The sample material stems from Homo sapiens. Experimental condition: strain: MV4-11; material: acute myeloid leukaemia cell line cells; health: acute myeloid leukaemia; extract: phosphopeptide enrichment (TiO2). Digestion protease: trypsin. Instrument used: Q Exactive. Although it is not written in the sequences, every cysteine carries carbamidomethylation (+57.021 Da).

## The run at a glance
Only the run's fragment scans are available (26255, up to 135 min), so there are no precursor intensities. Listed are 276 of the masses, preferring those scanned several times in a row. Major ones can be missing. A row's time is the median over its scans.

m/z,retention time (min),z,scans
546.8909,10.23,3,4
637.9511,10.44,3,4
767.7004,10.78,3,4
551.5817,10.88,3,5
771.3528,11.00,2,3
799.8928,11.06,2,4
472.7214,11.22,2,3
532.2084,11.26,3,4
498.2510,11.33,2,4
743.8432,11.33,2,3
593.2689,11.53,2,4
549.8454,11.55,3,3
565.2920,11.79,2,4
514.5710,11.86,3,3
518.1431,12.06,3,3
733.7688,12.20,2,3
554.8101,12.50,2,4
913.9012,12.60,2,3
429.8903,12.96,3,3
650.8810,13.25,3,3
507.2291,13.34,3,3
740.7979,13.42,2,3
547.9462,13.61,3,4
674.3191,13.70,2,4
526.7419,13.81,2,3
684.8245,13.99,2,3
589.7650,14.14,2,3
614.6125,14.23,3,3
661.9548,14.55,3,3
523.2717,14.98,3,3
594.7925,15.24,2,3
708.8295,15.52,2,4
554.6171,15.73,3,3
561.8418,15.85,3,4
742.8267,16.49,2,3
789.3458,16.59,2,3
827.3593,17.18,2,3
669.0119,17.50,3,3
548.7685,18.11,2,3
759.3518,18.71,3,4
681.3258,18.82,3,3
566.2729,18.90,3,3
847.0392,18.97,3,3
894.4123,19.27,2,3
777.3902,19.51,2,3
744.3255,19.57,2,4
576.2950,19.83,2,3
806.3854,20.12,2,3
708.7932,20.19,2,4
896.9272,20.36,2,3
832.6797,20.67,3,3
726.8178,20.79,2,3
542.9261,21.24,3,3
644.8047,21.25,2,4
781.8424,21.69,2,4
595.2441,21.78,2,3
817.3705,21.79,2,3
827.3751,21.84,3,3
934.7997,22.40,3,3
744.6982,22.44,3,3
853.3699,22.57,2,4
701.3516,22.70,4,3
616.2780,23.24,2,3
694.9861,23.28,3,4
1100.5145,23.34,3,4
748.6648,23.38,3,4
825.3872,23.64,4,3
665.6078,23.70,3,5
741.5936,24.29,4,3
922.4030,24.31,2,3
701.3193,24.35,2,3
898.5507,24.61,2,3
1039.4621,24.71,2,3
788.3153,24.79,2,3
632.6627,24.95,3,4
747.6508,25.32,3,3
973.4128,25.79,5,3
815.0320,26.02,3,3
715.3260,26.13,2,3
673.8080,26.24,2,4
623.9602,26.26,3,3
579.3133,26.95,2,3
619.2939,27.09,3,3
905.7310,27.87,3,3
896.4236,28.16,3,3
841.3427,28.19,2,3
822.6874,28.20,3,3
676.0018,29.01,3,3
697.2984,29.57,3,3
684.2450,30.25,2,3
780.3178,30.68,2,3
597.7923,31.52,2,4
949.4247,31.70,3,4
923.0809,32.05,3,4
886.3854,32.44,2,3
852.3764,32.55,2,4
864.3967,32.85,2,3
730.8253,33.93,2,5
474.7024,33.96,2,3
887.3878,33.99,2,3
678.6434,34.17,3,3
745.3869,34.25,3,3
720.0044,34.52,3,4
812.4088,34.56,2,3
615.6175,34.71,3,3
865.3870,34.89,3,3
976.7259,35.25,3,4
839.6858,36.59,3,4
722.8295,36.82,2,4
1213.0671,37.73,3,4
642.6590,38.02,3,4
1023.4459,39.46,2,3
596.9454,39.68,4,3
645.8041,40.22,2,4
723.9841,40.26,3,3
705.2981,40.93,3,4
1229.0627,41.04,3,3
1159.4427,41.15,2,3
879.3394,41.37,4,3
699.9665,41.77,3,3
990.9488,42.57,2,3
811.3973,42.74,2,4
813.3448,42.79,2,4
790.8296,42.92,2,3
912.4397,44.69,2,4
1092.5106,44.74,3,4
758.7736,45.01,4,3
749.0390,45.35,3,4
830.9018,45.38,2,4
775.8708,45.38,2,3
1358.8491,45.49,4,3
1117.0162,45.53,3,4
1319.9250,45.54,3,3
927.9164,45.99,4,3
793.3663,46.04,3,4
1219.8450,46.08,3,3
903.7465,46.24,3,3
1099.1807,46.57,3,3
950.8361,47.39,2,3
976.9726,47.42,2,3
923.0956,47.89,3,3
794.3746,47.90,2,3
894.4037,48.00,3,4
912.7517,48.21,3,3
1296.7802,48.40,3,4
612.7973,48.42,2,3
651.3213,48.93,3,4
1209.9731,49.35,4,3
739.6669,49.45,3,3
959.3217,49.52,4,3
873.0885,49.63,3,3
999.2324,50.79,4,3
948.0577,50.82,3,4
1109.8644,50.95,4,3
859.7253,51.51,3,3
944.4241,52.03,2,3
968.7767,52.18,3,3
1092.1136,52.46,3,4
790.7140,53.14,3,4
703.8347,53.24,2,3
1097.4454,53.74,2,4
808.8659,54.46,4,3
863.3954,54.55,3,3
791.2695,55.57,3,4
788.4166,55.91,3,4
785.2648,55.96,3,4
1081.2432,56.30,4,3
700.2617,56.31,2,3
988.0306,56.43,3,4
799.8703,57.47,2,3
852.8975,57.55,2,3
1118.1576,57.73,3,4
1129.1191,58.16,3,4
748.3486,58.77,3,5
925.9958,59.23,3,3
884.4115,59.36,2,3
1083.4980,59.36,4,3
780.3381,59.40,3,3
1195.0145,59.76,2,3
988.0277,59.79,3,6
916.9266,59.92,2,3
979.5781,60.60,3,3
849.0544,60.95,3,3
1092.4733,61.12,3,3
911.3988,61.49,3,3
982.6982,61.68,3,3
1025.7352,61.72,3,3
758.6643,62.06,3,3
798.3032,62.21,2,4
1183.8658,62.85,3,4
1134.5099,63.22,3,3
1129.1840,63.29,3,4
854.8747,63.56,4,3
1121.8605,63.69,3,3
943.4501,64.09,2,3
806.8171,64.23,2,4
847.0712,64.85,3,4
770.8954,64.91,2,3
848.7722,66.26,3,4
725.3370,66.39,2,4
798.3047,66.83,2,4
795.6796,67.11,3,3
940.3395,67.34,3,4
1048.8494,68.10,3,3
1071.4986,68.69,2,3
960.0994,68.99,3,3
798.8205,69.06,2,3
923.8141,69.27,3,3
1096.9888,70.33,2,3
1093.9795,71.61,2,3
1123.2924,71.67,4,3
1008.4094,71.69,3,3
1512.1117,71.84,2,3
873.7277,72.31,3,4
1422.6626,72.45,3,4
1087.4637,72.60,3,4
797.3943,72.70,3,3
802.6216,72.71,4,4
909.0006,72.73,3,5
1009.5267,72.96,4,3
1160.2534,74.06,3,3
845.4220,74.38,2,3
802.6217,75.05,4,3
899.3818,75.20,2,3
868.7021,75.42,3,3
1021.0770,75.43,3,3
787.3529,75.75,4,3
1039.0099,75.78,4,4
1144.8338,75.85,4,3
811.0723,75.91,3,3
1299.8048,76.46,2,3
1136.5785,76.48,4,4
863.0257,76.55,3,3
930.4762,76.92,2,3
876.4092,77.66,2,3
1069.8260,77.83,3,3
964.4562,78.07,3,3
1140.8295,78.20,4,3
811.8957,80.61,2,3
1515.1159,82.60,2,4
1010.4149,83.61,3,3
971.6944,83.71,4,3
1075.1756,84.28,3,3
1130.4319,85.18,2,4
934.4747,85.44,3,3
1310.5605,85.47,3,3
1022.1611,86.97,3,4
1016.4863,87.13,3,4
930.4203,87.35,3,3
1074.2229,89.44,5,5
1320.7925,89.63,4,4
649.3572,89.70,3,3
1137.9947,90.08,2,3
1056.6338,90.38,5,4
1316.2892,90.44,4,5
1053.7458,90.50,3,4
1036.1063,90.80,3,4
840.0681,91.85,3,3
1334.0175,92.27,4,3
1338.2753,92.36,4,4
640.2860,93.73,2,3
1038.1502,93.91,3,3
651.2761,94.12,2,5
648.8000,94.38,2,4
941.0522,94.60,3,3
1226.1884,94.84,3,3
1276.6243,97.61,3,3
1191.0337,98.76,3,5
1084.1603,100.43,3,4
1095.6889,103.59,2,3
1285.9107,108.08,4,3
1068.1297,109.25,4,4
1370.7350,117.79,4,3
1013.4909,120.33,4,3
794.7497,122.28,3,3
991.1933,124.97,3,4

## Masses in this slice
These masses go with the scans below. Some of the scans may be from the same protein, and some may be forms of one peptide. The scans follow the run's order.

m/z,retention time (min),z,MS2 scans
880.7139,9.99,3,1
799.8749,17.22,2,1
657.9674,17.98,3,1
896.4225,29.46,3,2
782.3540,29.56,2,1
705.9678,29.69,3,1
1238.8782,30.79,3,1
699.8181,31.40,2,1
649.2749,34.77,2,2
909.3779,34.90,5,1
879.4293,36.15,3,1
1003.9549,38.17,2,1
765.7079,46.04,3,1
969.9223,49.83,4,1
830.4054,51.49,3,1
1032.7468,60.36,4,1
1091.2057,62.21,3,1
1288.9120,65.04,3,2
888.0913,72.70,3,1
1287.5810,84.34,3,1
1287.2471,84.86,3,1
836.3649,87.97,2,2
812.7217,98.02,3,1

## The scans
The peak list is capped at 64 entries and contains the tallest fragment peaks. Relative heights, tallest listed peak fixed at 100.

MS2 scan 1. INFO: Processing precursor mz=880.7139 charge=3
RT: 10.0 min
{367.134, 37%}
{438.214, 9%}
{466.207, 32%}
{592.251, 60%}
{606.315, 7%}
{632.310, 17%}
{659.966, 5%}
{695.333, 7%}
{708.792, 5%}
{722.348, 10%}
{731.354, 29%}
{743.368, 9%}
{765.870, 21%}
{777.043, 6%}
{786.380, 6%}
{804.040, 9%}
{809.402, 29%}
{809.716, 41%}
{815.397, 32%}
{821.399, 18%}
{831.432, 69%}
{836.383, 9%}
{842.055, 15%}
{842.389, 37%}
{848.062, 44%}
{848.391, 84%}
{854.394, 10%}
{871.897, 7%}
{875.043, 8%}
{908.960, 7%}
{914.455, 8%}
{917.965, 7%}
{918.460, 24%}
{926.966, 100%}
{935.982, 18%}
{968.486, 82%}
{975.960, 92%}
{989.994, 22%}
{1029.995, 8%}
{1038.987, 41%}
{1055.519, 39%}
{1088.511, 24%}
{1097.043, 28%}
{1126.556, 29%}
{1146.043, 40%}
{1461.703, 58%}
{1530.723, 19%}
Ion assignments: y5 at 606.315, y6 +H at 743.368, y8 +PQ at 968.486, y9 +S at 1055.519, y10 +A at 1126.556, y11++ +H at 632.310, y13 +PT at 1461.703, y13++ at 731.354, y17++ at 975.960, b3 +DHN at 367.134, b4 +V at 466.207, y7-NH3 at 854.394, y13-H2O++ at 722.348, y14-H3PO4 at 1530.723, y14-H3PO4++ at 765.870, y17-H3PO4++ at 926.966, y19-H3PO4++ at 1038.987, y20-H3PO4++ at 1088.511, b6-H3PO4 at 592.251, b9-H3PO4 at 914.455, b16-H3PO4++ at 836.383, a4 at 438.214, precursor-H3PO4+++ at 848.062, precursor-NH3+++ at 875.043, precursor-H3PO4+++ isotope at 848.391
Peptide: DHNVGS[+79.9663]PPKS[+79.9663]PTHASPQHTQTEK [99%]

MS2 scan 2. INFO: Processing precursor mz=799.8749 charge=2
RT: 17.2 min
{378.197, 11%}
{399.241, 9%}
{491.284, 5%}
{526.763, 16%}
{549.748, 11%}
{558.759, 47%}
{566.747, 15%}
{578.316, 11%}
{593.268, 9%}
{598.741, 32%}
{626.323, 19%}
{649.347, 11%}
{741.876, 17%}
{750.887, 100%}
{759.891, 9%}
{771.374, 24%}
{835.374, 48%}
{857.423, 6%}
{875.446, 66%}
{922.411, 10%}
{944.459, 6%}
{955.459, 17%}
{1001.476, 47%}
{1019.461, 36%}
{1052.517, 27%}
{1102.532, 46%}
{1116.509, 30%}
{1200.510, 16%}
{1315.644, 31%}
Ion assignments: y4 at 378.197, y5 +I at 491.284, y6 +S at 578.316, y7 +A at 649.347, y9 +PE at 875.446, y12 +TGS[+79.9663] at 1200.510, y16++ at 771.374, b5 at 399.241, y9-H2O at 857.423, y10-H3PO4 at 944.459, y11-H3PO4 at 1001.476, y12-H3PO4 at 1102.532, y15-H3PO4 at 1315.644, b8-H3PO4 at 626.323, precursor-H3PO4++ at 750.887
Peptide: GKGGVTGS[+79.9663]PEASISGSK [98%]

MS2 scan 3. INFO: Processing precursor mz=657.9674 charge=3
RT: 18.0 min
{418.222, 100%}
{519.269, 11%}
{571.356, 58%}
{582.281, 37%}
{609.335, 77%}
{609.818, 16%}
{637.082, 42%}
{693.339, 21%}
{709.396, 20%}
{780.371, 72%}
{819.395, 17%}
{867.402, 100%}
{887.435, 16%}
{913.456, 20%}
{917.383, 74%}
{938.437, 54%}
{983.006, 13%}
Ion assignments: y4 at 418.222, y5 +T at 519.269, y7 +SS at 693.339, y8 +S at 780.371, y9 +S at 867.402, y10 +A at 938.437, b6-H3PO4 at 582.281
Peptide: KDAPTS[+79.9663]PASVASSSSTPSSK [70%]; KDAPT[+79.9663]SPASVASSSSTPSSK [10%]; KDAPTSPAS[+79.9663]VASSSSTPSSK [5%]
The site of the modification is ambiguous.

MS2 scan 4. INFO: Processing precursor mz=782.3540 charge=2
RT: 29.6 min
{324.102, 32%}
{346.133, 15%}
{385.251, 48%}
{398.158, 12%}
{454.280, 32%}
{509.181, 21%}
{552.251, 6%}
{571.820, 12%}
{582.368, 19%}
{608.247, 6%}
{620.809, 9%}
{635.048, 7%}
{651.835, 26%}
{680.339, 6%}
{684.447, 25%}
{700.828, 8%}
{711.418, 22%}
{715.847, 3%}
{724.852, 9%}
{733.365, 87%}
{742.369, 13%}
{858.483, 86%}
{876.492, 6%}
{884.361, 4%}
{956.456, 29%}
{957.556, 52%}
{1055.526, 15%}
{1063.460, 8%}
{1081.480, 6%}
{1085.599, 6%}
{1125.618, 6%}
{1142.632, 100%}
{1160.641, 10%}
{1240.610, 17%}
Ion assignments: y3 +PLR at 385.251, y4 +S[+79.9663] at 552.251, y5 +K at 680.339, y7 +FE at 956.456, y8 +V at 1055.526, y10 +GQ at 1240.610, y10++ at 620.809, y11++ +C at 700.828, b2 +YC at 324.102, b4 +GQ at 509.181, b5 +V at 608.247, b7 +FE at 884.361, y4-H3PO4 at 454.280, y5-H3PO4 at 582.368, y6-H3PO4 at 711.418, y7-H3PO4 at 858.483, y8-H3PO4 at 957.556, y9-H3PO4 at 1085.599, y10-H3PO4 at 1142.632, y10-H3PO4++ at 571.820, y11-H3PO4++ at 651.835, b9-H3PO4 at 1081.480, precursor-H3PO4++ at 733.365
Peptide: YCGQVFEKS[+79.9663]PLR [99%]

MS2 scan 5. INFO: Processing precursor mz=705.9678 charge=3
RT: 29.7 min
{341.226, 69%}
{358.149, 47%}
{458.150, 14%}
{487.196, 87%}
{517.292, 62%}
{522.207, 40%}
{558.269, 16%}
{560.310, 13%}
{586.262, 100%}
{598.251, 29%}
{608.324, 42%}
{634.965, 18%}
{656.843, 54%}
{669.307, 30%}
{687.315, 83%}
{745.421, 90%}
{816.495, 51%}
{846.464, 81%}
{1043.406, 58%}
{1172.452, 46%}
Ion assignments: y6 at 560.310, y8 +GK at 745.421, y9 +T at 846.464, b3 +GHY at 358.149, b4 +E at 487.196, b5 +V at 586.262, b6 +T at 687.315, b6-H2O at 669.307, b10-H3PO4 at 1043.406, b10-H3PO4++ at 522.207, b11-H3PO4 at 1172.452, a5 at 558.269
Peptide: GHYEVTGS[+79.9663]DDETGKLQGSGV [80%]; GHYEVT[+79.9663]GSDDETGKLQGSGV [5%]
The site of the modification is ambiguous.

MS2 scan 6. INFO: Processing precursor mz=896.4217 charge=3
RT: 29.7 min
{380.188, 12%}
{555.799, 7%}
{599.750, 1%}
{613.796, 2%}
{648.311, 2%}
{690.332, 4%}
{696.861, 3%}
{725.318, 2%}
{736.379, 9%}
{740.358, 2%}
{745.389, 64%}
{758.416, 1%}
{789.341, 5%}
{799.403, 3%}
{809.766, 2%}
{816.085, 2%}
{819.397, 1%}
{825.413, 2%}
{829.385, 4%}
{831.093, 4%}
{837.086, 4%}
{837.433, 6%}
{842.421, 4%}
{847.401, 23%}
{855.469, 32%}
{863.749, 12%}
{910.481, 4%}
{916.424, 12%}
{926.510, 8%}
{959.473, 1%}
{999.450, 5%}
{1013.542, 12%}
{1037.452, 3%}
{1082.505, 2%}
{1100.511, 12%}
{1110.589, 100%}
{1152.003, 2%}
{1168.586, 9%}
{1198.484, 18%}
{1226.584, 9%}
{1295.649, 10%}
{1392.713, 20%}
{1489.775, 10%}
Ion assignments: y7 at 758.416, y8 +P at 855.469, y9 +A at 926.510, y10 +S at 1013.542, y11 +P at 1110.589, y11++ at 555.799, y13 +GQ at 1295.649, y14 +P at 1392.713, y14++ at 696.861, y15 +P at 1489.775, y15++ at 745.389, y23++ at 1168.586, b11 at 1198.484, b11++ at 599.750, b14++ +PPG at 725.318, b15++ +Q at 789.341, y15-H2O++ at 736.379, b11-H3PO4 at 1100.511, b15-H3PO4++ at 740.358, b19-H3PO4++ at 916.424, precursor-H3PO4+++ at 863.749
Peptide: S[+79.9663]PSPPTQHTGQPPGQPSAPSQLSAPR [55%]; SPS[+79.9663]PPTQHTGQPPGQPSAPSQLSAPR [35%]
The site of the modification is ambiguous.

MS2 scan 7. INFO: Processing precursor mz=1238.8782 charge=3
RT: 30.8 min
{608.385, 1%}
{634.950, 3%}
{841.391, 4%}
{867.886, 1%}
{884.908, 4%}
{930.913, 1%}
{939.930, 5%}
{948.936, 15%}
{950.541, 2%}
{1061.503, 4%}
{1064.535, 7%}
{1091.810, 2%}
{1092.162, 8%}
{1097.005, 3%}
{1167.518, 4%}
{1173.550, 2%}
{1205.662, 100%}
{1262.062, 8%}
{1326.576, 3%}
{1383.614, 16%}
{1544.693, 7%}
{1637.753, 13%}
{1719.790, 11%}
Ion assignments: b6 at 608.385, b10 at 1064.535, b15 at 1544.693, b16++ +H at 841.391, b17++ +S at 884.908, b18++ +Q at 948.936, b20++ +PQ at 1061.503, b21++ +A at 1097.005, b24++ +SQD at 1262.062, b26++ +QD at 1383.614, y16-H3PO4 at 1719.790, b18-H2O++ at 939.930
Peptide: RLLGPAPEDDGGHNDHSQPQASQDQDSHTLS[+79.9663]PQV at M+1 [65%]; RLLGPAPEDDGGHNDHSQPQASQDQDS[+79.9663]HTLSPQV at M+1 [10%]; RLLGPAPEDDGGHNDHSQPQASQDQDSHT[+79.9663]LSPQV at M+1 [10%]; another sequence or form [15%]
The site of the modification is ambiguous.

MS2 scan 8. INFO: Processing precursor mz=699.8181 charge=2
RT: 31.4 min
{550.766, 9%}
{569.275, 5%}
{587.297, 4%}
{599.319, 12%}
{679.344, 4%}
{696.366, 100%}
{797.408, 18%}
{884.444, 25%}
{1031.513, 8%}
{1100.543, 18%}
Ion assignments: y5 at 599.319, y6 +P at 696.366, y7 +T at 797.408, y8 +S at 884.444, y9 +F at 1031.513, y6-NH3 at 679.344, y10-H3PO4 at 1100.543, y10-H3PO4++ at 550.766
Peptide: VTS[+79.9663]FSTPPTPER [90%]; VT[+79.9663]SFSTPPTPER [5%]
The site of the modification is ambiguous.

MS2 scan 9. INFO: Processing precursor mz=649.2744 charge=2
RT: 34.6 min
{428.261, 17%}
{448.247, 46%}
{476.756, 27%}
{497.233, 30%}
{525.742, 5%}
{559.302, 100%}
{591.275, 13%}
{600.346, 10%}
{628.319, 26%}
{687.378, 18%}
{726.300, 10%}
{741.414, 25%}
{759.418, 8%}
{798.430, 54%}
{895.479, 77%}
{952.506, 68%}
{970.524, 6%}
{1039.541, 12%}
Ion assignments: y5 at 559.302, y6 +S[+79.9663] at 726.300, y9++ +PGL at 497.233, y10++ +G at 525.742, y6-H3PO4 at 628.319, y7-H3PO4 at 741.414, y8-H3PO4 at 798.430, y9-H3PO4 at 895.479, y9-H3PO4++ at 448.247, y10-H3PO4 at 952.506, y10-H3PO4++ at 476.756, y11-H3PO4 at 1039.541
Peptide: CSGPGLS[+79.9663]PGMVR [99%]

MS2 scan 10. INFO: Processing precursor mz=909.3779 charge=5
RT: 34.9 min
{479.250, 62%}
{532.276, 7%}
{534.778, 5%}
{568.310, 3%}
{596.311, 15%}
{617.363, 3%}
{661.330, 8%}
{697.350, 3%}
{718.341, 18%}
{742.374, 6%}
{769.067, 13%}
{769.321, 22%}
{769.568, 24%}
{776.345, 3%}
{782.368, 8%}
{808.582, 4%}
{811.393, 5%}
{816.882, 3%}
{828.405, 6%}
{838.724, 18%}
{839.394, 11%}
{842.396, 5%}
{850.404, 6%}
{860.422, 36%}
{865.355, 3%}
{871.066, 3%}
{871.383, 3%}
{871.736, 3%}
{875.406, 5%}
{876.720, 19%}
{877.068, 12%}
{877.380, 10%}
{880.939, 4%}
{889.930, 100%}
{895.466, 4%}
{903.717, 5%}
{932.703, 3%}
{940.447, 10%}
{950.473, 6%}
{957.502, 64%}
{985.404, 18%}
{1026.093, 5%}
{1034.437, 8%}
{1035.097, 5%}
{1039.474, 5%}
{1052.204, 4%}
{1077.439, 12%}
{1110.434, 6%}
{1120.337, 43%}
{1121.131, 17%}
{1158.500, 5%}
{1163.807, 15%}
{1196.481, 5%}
Ion assignments: y5 at 617.363, y9 at 957.502, y9++ at 479.250, y15++ at 865.355, b6 at 742.374, b8 +AH at 950.473, b9++ +L at 532.276, b10++ +Q at 596.311, b12++ +ED at 718.341, b13++ +Q at 782.368, b15++ +GE at 875.406, y10-H2O++ at 534.778, int(PGADKV) at 568.310
Peptide: LLRDDEAHLQEDQGEEECFHDCSAS[+79.9663]FEEEPGADKVENK [45%]; LLRDDEAHLQEDQGEEECFHDCS[+79.9663]ASFEEEPGADKVENK [45%]
The site of the modification is ambiguous.

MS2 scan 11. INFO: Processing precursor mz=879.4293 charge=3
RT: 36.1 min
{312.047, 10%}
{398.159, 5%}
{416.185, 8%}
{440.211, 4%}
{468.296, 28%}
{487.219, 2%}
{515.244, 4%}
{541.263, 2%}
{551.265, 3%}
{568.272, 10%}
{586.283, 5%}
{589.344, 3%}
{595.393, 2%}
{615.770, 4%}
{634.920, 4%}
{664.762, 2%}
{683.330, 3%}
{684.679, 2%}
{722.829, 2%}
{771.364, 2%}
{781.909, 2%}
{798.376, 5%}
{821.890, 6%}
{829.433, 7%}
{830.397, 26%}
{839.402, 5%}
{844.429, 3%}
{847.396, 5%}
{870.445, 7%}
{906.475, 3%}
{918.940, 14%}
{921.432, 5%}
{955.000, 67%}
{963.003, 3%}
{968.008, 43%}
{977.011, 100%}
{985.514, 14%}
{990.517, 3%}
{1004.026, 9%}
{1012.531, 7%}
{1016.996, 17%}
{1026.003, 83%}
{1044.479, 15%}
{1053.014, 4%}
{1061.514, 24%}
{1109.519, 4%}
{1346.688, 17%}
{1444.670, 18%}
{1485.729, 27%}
Ion assignments: y4 at 468.296, y8 at 921.432, y13 at 1444.670, y13++ at 722.829, y19++ at 1026.003, y20++ +A at 1061.514, b4 at 416.185, b5 +V at 515.244, b6 +A at 586.283, b7 +P at 683.330, y13-H3PO4 at 1346.688, y16-H3PO4++ at 829.433, y19-H3PO4++ at 977.011, y19-H2O++ at 1016.996, y20-H3PO4++ at 1012.531, y20-NH3++ at 1053.014, b6-H2O at 568.272
Peptide: GTQEVAPPTPLTPTSHTANTS[+79.9663]PRPV [80%]; GTQEVAPPTPLTPTSHTANT[+79.9663]SPRPV [10%]; another sequence or form [10%]
The site of the modification is ambiguous.

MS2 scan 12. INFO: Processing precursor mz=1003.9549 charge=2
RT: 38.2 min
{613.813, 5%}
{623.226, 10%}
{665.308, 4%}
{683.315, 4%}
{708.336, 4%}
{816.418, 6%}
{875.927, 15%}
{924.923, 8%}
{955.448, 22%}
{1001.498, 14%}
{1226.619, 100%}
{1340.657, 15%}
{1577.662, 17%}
Ion assignments: y7 at 816.418, y9 +GQ at 1001.498, y11 +PQ at 1226.619, y11++ at 613.813, y12 +N at 1340.657, y16++ at 924.923, y16-H3PO4++ at 875.927, b7-H3PO4 at 683.315, int(PS[+79.9663]PFN) at 623.226
Peptide: SAPS[+79.9663]PFNPQGQSQITDPR [90%]

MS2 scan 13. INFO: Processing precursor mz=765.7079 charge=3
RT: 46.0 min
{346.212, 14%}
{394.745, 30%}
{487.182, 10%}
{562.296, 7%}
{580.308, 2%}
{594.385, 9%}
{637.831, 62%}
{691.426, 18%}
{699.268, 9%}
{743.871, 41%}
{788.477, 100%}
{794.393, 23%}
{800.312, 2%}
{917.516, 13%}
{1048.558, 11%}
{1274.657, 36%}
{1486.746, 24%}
Ion assignments: y6 at 691.426, y6++ at 346.212, y7 +P at 788.477, y7++ at 394.745, y8 +E at 917.516, y9 +M at 1048.558, y11 +PE at 1274.657, y11++ at 637.831, y13 +PD at 1486.746, y13++ at 743.871, y14++ +T at 794.393, y10-H2O++ at 580.308, int(PEME) at 487.182, int(PDPEME) at 699.268
Peptide: LSS[+79.9663]LNLTPDPEMEPPPKPPR [45%]; LS[+79.9663]SLNLTPDPEMEPPPKPPR [40%]; another sequence or form [15%]
The site of the modification is ambiguous.

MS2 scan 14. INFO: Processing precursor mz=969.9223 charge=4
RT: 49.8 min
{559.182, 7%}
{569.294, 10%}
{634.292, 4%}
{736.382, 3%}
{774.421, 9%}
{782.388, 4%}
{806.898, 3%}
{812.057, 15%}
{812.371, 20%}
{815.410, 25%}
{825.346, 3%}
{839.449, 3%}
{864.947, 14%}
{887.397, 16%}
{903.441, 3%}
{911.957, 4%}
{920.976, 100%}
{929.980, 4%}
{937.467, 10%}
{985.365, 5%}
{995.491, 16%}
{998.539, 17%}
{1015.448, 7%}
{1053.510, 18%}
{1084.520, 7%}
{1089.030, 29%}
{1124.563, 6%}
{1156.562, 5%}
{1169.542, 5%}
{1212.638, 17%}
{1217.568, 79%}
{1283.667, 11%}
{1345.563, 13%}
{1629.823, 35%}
Ion assignments: y9 at 998.539, y11 +DV at 1212.638, y12 +A at 1283.667, y14++ +ST at 736.382, y16 +SA at 1629.823, y16++ at 815.410, y17++ +V at 864.947, y20++ +DDF at 1053.510, y21++ +A at 1089.030, y23++ +PC at 1217.568, y23+++ at 812.057, b9 at 985.365, y16-NH3++ at 806.898, y18-NH3++ at 929.980, b9-H3PO4 at 887.397, b10-H3PO4 at 1015.448, b13-H3PO4 at 1345.563, int(PCADD) at 559.182
Peptide: KSMS[+79.9663]EDGGLQESNPCADDFVSASTADVSHTNLGTIR [45%]; KS[+79.9663]MSEDGGLQESNPCADDFVSASTADVSHTNLGTIR [45%]
The site of the modification is ambiguous.

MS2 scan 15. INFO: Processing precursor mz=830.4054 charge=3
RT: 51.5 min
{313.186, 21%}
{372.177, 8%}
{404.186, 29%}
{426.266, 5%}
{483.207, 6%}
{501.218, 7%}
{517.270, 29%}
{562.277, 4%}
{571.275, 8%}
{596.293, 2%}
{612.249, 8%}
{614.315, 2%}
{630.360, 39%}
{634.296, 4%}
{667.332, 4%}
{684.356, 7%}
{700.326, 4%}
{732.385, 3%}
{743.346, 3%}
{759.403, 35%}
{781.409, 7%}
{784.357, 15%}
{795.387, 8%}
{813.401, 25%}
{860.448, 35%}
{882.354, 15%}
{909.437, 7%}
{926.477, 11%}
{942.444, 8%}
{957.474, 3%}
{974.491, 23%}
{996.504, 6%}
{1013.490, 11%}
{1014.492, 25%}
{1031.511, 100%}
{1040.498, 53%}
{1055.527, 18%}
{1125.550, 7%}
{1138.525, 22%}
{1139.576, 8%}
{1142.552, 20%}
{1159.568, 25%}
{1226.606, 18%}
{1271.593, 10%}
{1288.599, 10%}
Ion assignments: b7 at 684.356, b8 +E at 813.401, b9 +L at 926.477, b11 +TD at 1142.552, b12 +E at 1271.593, b14++ +DV at 743.346, b7-NH3 at 667.332, b8-H2O at 795.387
Peptide: DNKVAVGELTDEDVKM[+15.9949]ITS[+79.9663]LSK at M+1 [30%]; DNKVAVGELTDEDVKM[+15.9949]ITSLS[+79.9663]K at M+1 [25%]; DNKVAVGELTDEDVKM[+15.9949]IT[+79.9663]SLSK at M+1 [20%]; another sequence or form [25%]
The site of the modification is ambiguous.

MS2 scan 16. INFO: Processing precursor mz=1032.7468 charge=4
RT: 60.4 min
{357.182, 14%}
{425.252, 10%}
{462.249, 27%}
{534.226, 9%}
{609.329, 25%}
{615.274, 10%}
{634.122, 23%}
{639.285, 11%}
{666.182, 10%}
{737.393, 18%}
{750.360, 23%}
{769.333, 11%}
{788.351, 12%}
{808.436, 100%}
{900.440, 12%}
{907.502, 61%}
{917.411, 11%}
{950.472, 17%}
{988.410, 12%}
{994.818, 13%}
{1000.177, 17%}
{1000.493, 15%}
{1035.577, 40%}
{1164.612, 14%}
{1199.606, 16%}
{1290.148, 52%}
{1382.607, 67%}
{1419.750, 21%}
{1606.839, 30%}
Ion assignments: y5 at 609.329, y6 +Q at 737.393, y7 +A at 808.436, y8 +V at 907.502, y9 +Q at 1035.577, y12 +QQQ at 1419.750, b6 at 750.360, b8 +SL at 950.472, b12 at 1382.607, b17++ at 917.411, b4-H3PO4 at 425.252, int(PAPEGY) at 615.274
Peptide: KQS[+79.9663]VNISLSGCQPAPEGYSPTLQWQQQQVAQFSTVR [65%]; KQSVNIS[+79.9663]LSGCQPAPEGYSPTLQWQQQQVAQFSTVR [15%]; KQSVNISLS[+79.9663]GCQPAPEGYSPTLQWQQQQVAQFSTVR [5%]; another sequence or form [15%]
The site of the modification is ambiguous.

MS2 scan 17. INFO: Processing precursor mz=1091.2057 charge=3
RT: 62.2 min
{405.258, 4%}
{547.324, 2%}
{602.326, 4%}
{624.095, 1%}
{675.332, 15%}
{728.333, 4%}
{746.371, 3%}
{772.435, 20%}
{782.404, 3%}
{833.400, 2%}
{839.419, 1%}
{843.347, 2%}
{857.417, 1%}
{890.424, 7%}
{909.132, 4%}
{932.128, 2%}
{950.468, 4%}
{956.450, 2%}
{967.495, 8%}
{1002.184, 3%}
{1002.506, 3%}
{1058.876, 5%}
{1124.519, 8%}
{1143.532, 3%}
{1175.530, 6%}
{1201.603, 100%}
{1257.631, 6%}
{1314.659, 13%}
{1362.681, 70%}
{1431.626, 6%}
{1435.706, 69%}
Ion assignments: y7 at 675.332, y8 +A at 746.371, y9 +S at 833.400, y10 +G at 890.424, y12 +SF at 1124.519, y15 +PLT at 1435.706, y16++ +K at 782.404, y17++ +N at 839.419, y24++ at 1201.603, y27++ +PPQ at 1362.681, b18++ at 967.495, y20-H2O++ at 1002.506, b6-H3PO4 at 547.324, b8-H3PO4 at 772.435
Peptide: LGPIS[+79.9663]PPQPPSVSAWNKPLTSFGSAPSSEGAK [90%]

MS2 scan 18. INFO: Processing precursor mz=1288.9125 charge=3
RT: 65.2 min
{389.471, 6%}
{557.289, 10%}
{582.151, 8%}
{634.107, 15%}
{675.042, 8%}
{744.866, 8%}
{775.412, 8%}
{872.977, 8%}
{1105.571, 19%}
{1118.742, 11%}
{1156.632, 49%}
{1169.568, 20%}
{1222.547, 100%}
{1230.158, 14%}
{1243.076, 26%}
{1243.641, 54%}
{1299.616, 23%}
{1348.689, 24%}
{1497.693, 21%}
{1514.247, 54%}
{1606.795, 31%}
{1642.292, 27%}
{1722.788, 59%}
Ion assignments: y9 at 1156.632, y10 +S at 1243.641, y14++ at 872.977, y19++ at 1169.568, y20++ +F at 1243.076, y21++ +L at 1299.616, y25++ at 1514.247, y28++ +GGA at 1606.795, y29++ +A at 1642.292, b5 at 582.151
Peptide: NNS[+79.9663]GEAGGAATQELFCSACDQLFLSPHQLQQHLR [90%]

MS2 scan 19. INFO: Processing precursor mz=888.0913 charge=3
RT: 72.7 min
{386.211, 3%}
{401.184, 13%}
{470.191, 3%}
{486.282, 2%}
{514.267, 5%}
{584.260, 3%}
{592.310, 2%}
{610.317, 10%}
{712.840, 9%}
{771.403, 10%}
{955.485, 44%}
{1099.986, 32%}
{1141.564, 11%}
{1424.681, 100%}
Ion assignments: y7 at 771.403, y9 +PS at 955.485, y10 +W at 1141.564, y13 +PGE at 1424.681, y13++ at 712.840
Peptide: SM[+15.9949]SLIPTS[+79.9663]PQVPGEWPSPEELGAR at M+1 [25%]; S[+79.9663]M[+15.9949]SLIPTSPQVPGEWPSPEELGAR at M+1 [10%]; SM[+15.9949]S[+79.9663]LIPTSPQVPGEWPSPEELGAR at M+1 [10%]; SM[+15.9949]SLIPT[+79.9663]SPQVPGEWPSPEELGAR at M+1 [5%]; another sequence or form [50%]
The site of the modification is ambiguous.

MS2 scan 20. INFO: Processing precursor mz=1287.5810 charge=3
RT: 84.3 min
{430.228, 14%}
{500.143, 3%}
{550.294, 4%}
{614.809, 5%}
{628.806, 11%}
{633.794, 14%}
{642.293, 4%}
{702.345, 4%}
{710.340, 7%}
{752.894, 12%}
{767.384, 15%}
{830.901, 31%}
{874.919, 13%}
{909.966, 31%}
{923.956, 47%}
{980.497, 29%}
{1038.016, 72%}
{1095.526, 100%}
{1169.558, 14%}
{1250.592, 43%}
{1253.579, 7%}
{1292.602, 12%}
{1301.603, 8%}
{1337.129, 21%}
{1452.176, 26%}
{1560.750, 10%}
Ion assignments: b8 at 980.497, b10++ +FE at 628.806, b11++ +Y at 710.340, b13++ +IQ at 830.901, b15++ +SV at 923.956, b17++ +LD at 1038.016, b18++ +D at 1095.526, b20++ +FY at 1250.592, b21-NH3++ at 1292.602
Peptide: NRPEERPTFEYIQSVLDDFYTATESQY[+79.9663]QQQP at M+1 [65%]; NRPEERPTFEYIQSVLDDFY[+79.9663]TATESQYQQQP at M+1 [10%]; NRPEERPTFEYIQSVLDDFYTATES[+79.9663]QYQQQP at M+1 [5%]; another sequence or form [20%]
The site of the modification is ambiguous.

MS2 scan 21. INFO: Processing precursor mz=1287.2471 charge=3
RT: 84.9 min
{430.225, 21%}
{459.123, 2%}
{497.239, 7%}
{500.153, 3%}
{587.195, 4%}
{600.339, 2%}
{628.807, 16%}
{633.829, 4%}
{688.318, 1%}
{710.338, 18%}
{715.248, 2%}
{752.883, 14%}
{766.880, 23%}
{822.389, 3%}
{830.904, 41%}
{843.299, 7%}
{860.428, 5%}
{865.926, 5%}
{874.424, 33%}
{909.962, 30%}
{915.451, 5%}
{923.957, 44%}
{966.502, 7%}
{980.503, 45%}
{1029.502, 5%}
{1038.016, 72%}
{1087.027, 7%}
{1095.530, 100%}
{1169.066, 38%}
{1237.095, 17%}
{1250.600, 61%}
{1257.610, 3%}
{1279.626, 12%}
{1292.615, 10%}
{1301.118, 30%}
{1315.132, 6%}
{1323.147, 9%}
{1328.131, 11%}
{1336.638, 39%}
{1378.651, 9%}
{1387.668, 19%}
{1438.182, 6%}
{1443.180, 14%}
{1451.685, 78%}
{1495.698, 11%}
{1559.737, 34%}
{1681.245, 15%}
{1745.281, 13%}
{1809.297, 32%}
Ion assignments: b8 at 980.503, b10++ +FE at 628.807, b11++ +Y at 710.338, b12++ +I at 766.880, b13++ +Q at 830.904, b14++ +S at 874.424, b15++ +V at 923.957, b17++ +LD at 1038.016, b18++ +D at 1095.530, b19++ +F at 1169.066, b20++ +Y at 1250.600, b21++ +T at 1301.118, b22++ +A at 1336.638, b24++ +TE at 1451.685, b13-NH3++ at 822.389, b15-NH3++ at 915.451, b17-NH3++ at 1029.502, b18-NH3++ at 1087.027, b21-NH3++ at 1292.615, b22-NH3++ at 1328.131, b23-NH3++ at 1378.651, b24-NH3++ at 1443.180, int(QY[+79.9663]Q) at 500.153
Peptide: NRPEERPTFEYIQSVLDDFYTATESQY[+79.9663]QQQP [98%]

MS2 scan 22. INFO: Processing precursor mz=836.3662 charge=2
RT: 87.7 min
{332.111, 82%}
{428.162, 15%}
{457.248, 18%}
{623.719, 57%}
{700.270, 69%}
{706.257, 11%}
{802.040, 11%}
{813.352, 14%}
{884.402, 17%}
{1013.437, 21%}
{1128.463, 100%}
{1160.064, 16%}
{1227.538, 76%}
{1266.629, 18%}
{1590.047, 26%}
Ion assignments: y3 +YFK at 457.248, y4 +Y[+79.9663] at 700.270, y5 +I at 813.352, y6 +A at 884.402, y7 +E at 1013.437, y8 +D at 1128.463, y9 +V at 1227.538, b3 +DTD at 332.111
Peptide: DTDIVDEAIY[+79.9663]YFK [80%]; DTDIVDEAIYY[+79.9663]FK [20%]
The site of the modification is ambiguous.

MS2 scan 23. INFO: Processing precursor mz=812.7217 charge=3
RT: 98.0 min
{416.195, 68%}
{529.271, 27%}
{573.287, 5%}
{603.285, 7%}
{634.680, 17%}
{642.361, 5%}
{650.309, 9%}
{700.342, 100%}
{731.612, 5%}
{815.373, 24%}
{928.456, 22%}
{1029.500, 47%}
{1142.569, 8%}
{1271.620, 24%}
Ion assignments: y5 at 603.285, y6 +P at 700.342, y7 +D at 815.373, y8 +L at 928.456, y9 +T at 1029.500, y10 +L at 1142.569, y11 +E at 1271.620, b4 at 529.271, b5 +L at 642.361
Peptide: [+42.0106]-MELILSTS[+79.9663]PAELTLDPACQPK [70%]; [+42.0106]-MELILS[+79.9663]TSPAELTLDPACQPK [10%]; [+42.0106]-MELILST[+79.9663]SPAELTLDPACQPK [10%]
The site of the modification is ambiguous.

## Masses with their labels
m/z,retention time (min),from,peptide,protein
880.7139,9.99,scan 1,DHNVGS[+79.9663]PPKS[+79.9663]PTHASPQHTQTEK,BLTP3B
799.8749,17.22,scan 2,GKGGVTGS[+79.9663]PEASISGSK,AHNAK
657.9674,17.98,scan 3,KDAPTS[+79.9663]PASVASSSSTPSSK (site uncertain),TLE3
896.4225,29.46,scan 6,S[+79.9663]PSPPTQHTGQPPGQPSAPSQLSAPR (site uncertain),ARHGAP17
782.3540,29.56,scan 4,YCGQVFEKS[+79.9663]PLR,RPL18A
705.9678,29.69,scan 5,GHYEVTGS[+79.9663]DDETGKLQGSGV (site uncertain),AHNAK
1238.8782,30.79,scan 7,RLLGPAPEDDGGHNDHSQPQASQDQDSHTLS[+79.9663]PQV at M+1 (site uncertain),ZNF592
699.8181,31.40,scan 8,VTS[+79.9663]FSTPPTPER (site uncertain),KIAA0930
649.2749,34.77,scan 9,CSGPGLS[+79.9663]PGMVR,FLNA
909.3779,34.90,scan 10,LLRDDEAHLQEDQGEEECFHDCSAS[+79.9663]FEEEPGADKVENK (site uncertain),TTC1
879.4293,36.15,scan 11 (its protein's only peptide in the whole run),GTQEVAPPTPLTPTSHTANTS[+79.9663]PRPV (site uncertain),CSNK1D (rests on one peptide)
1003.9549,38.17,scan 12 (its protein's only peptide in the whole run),SAPS[+79.9663]PFNPQGQSQITDPR,RUNX2 (rests on one peptide)
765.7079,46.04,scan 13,LSS[+79.9663]LNLTPDPEMEPPPKPPR (site uncertain),MICAL1
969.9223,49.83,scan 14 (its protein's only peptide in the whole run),KSMS[+79.9663]EDGGLQESNPCADDFVSASTADVSHTNLGTIR (site uncertain),AVL9 (rests on one peptide)
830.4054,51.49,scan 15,DNKVAVGELTDEDVKM[+15.9949]ITS[+79.9663]LSK at M+1 (only a guess),"MCM2, if the peptide is right"
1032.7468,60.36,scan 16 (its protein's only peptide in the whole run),KQS[+79.9663]VNISLSGCQPAPEGYSPTLQWQQQQVAQFSTVR (site uncertain),GEMIN2 (rests on one peptide)
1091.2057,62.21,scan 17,LGPIS[+79.9663]PPQPPSVSAWNKPLTSFGSAPSSEGAK,PRRC2C
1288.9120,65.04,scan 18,NNS[+79.9663]GEAGGAATQELFCSACDQLFLSPHQLQQHLR,ZNF574
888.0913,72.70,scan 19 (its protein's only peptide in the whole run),SM[+15.9949]SLIPTS[+79.9663]PQVPGEWPSPEELGAR at M+1 (only a guess),"SAMD4B, if the peptide is right (rests on one peptide)"
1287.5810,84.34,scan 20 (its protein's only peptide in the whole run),NRPEERPTFEYIQSVLDDFYTATESQY[+79.9663]QQQP at M+1 (uncertain),"HCK, if the peptide is right (rests on one peptide)"
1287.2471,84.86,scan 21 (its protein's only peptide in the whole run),NRPEERPTFEYIQSVLDDFYTATESQY[+79.9663]QQQP,HCK (rests on one peptide)
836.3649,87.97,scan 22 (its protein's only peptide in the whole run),DTDIVDEAIY[+79.9663]YFK (site uncertain),ARPC3 (rests on one peptide)
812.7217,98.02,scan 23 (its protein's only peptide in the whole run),[+42.0106]-MELILSTS[+79.9663]PAELTLDPACQPK (site uncertain),NAA80 (rests on one peptide)

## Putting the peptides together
- Scans 2 and 5: 2 peptides of Neuroblast differentiation-associated protein AHNAK (AHNAK, Q09666). These scans cover residues 5724-5740 and 5834-5853 of its 5890 residues.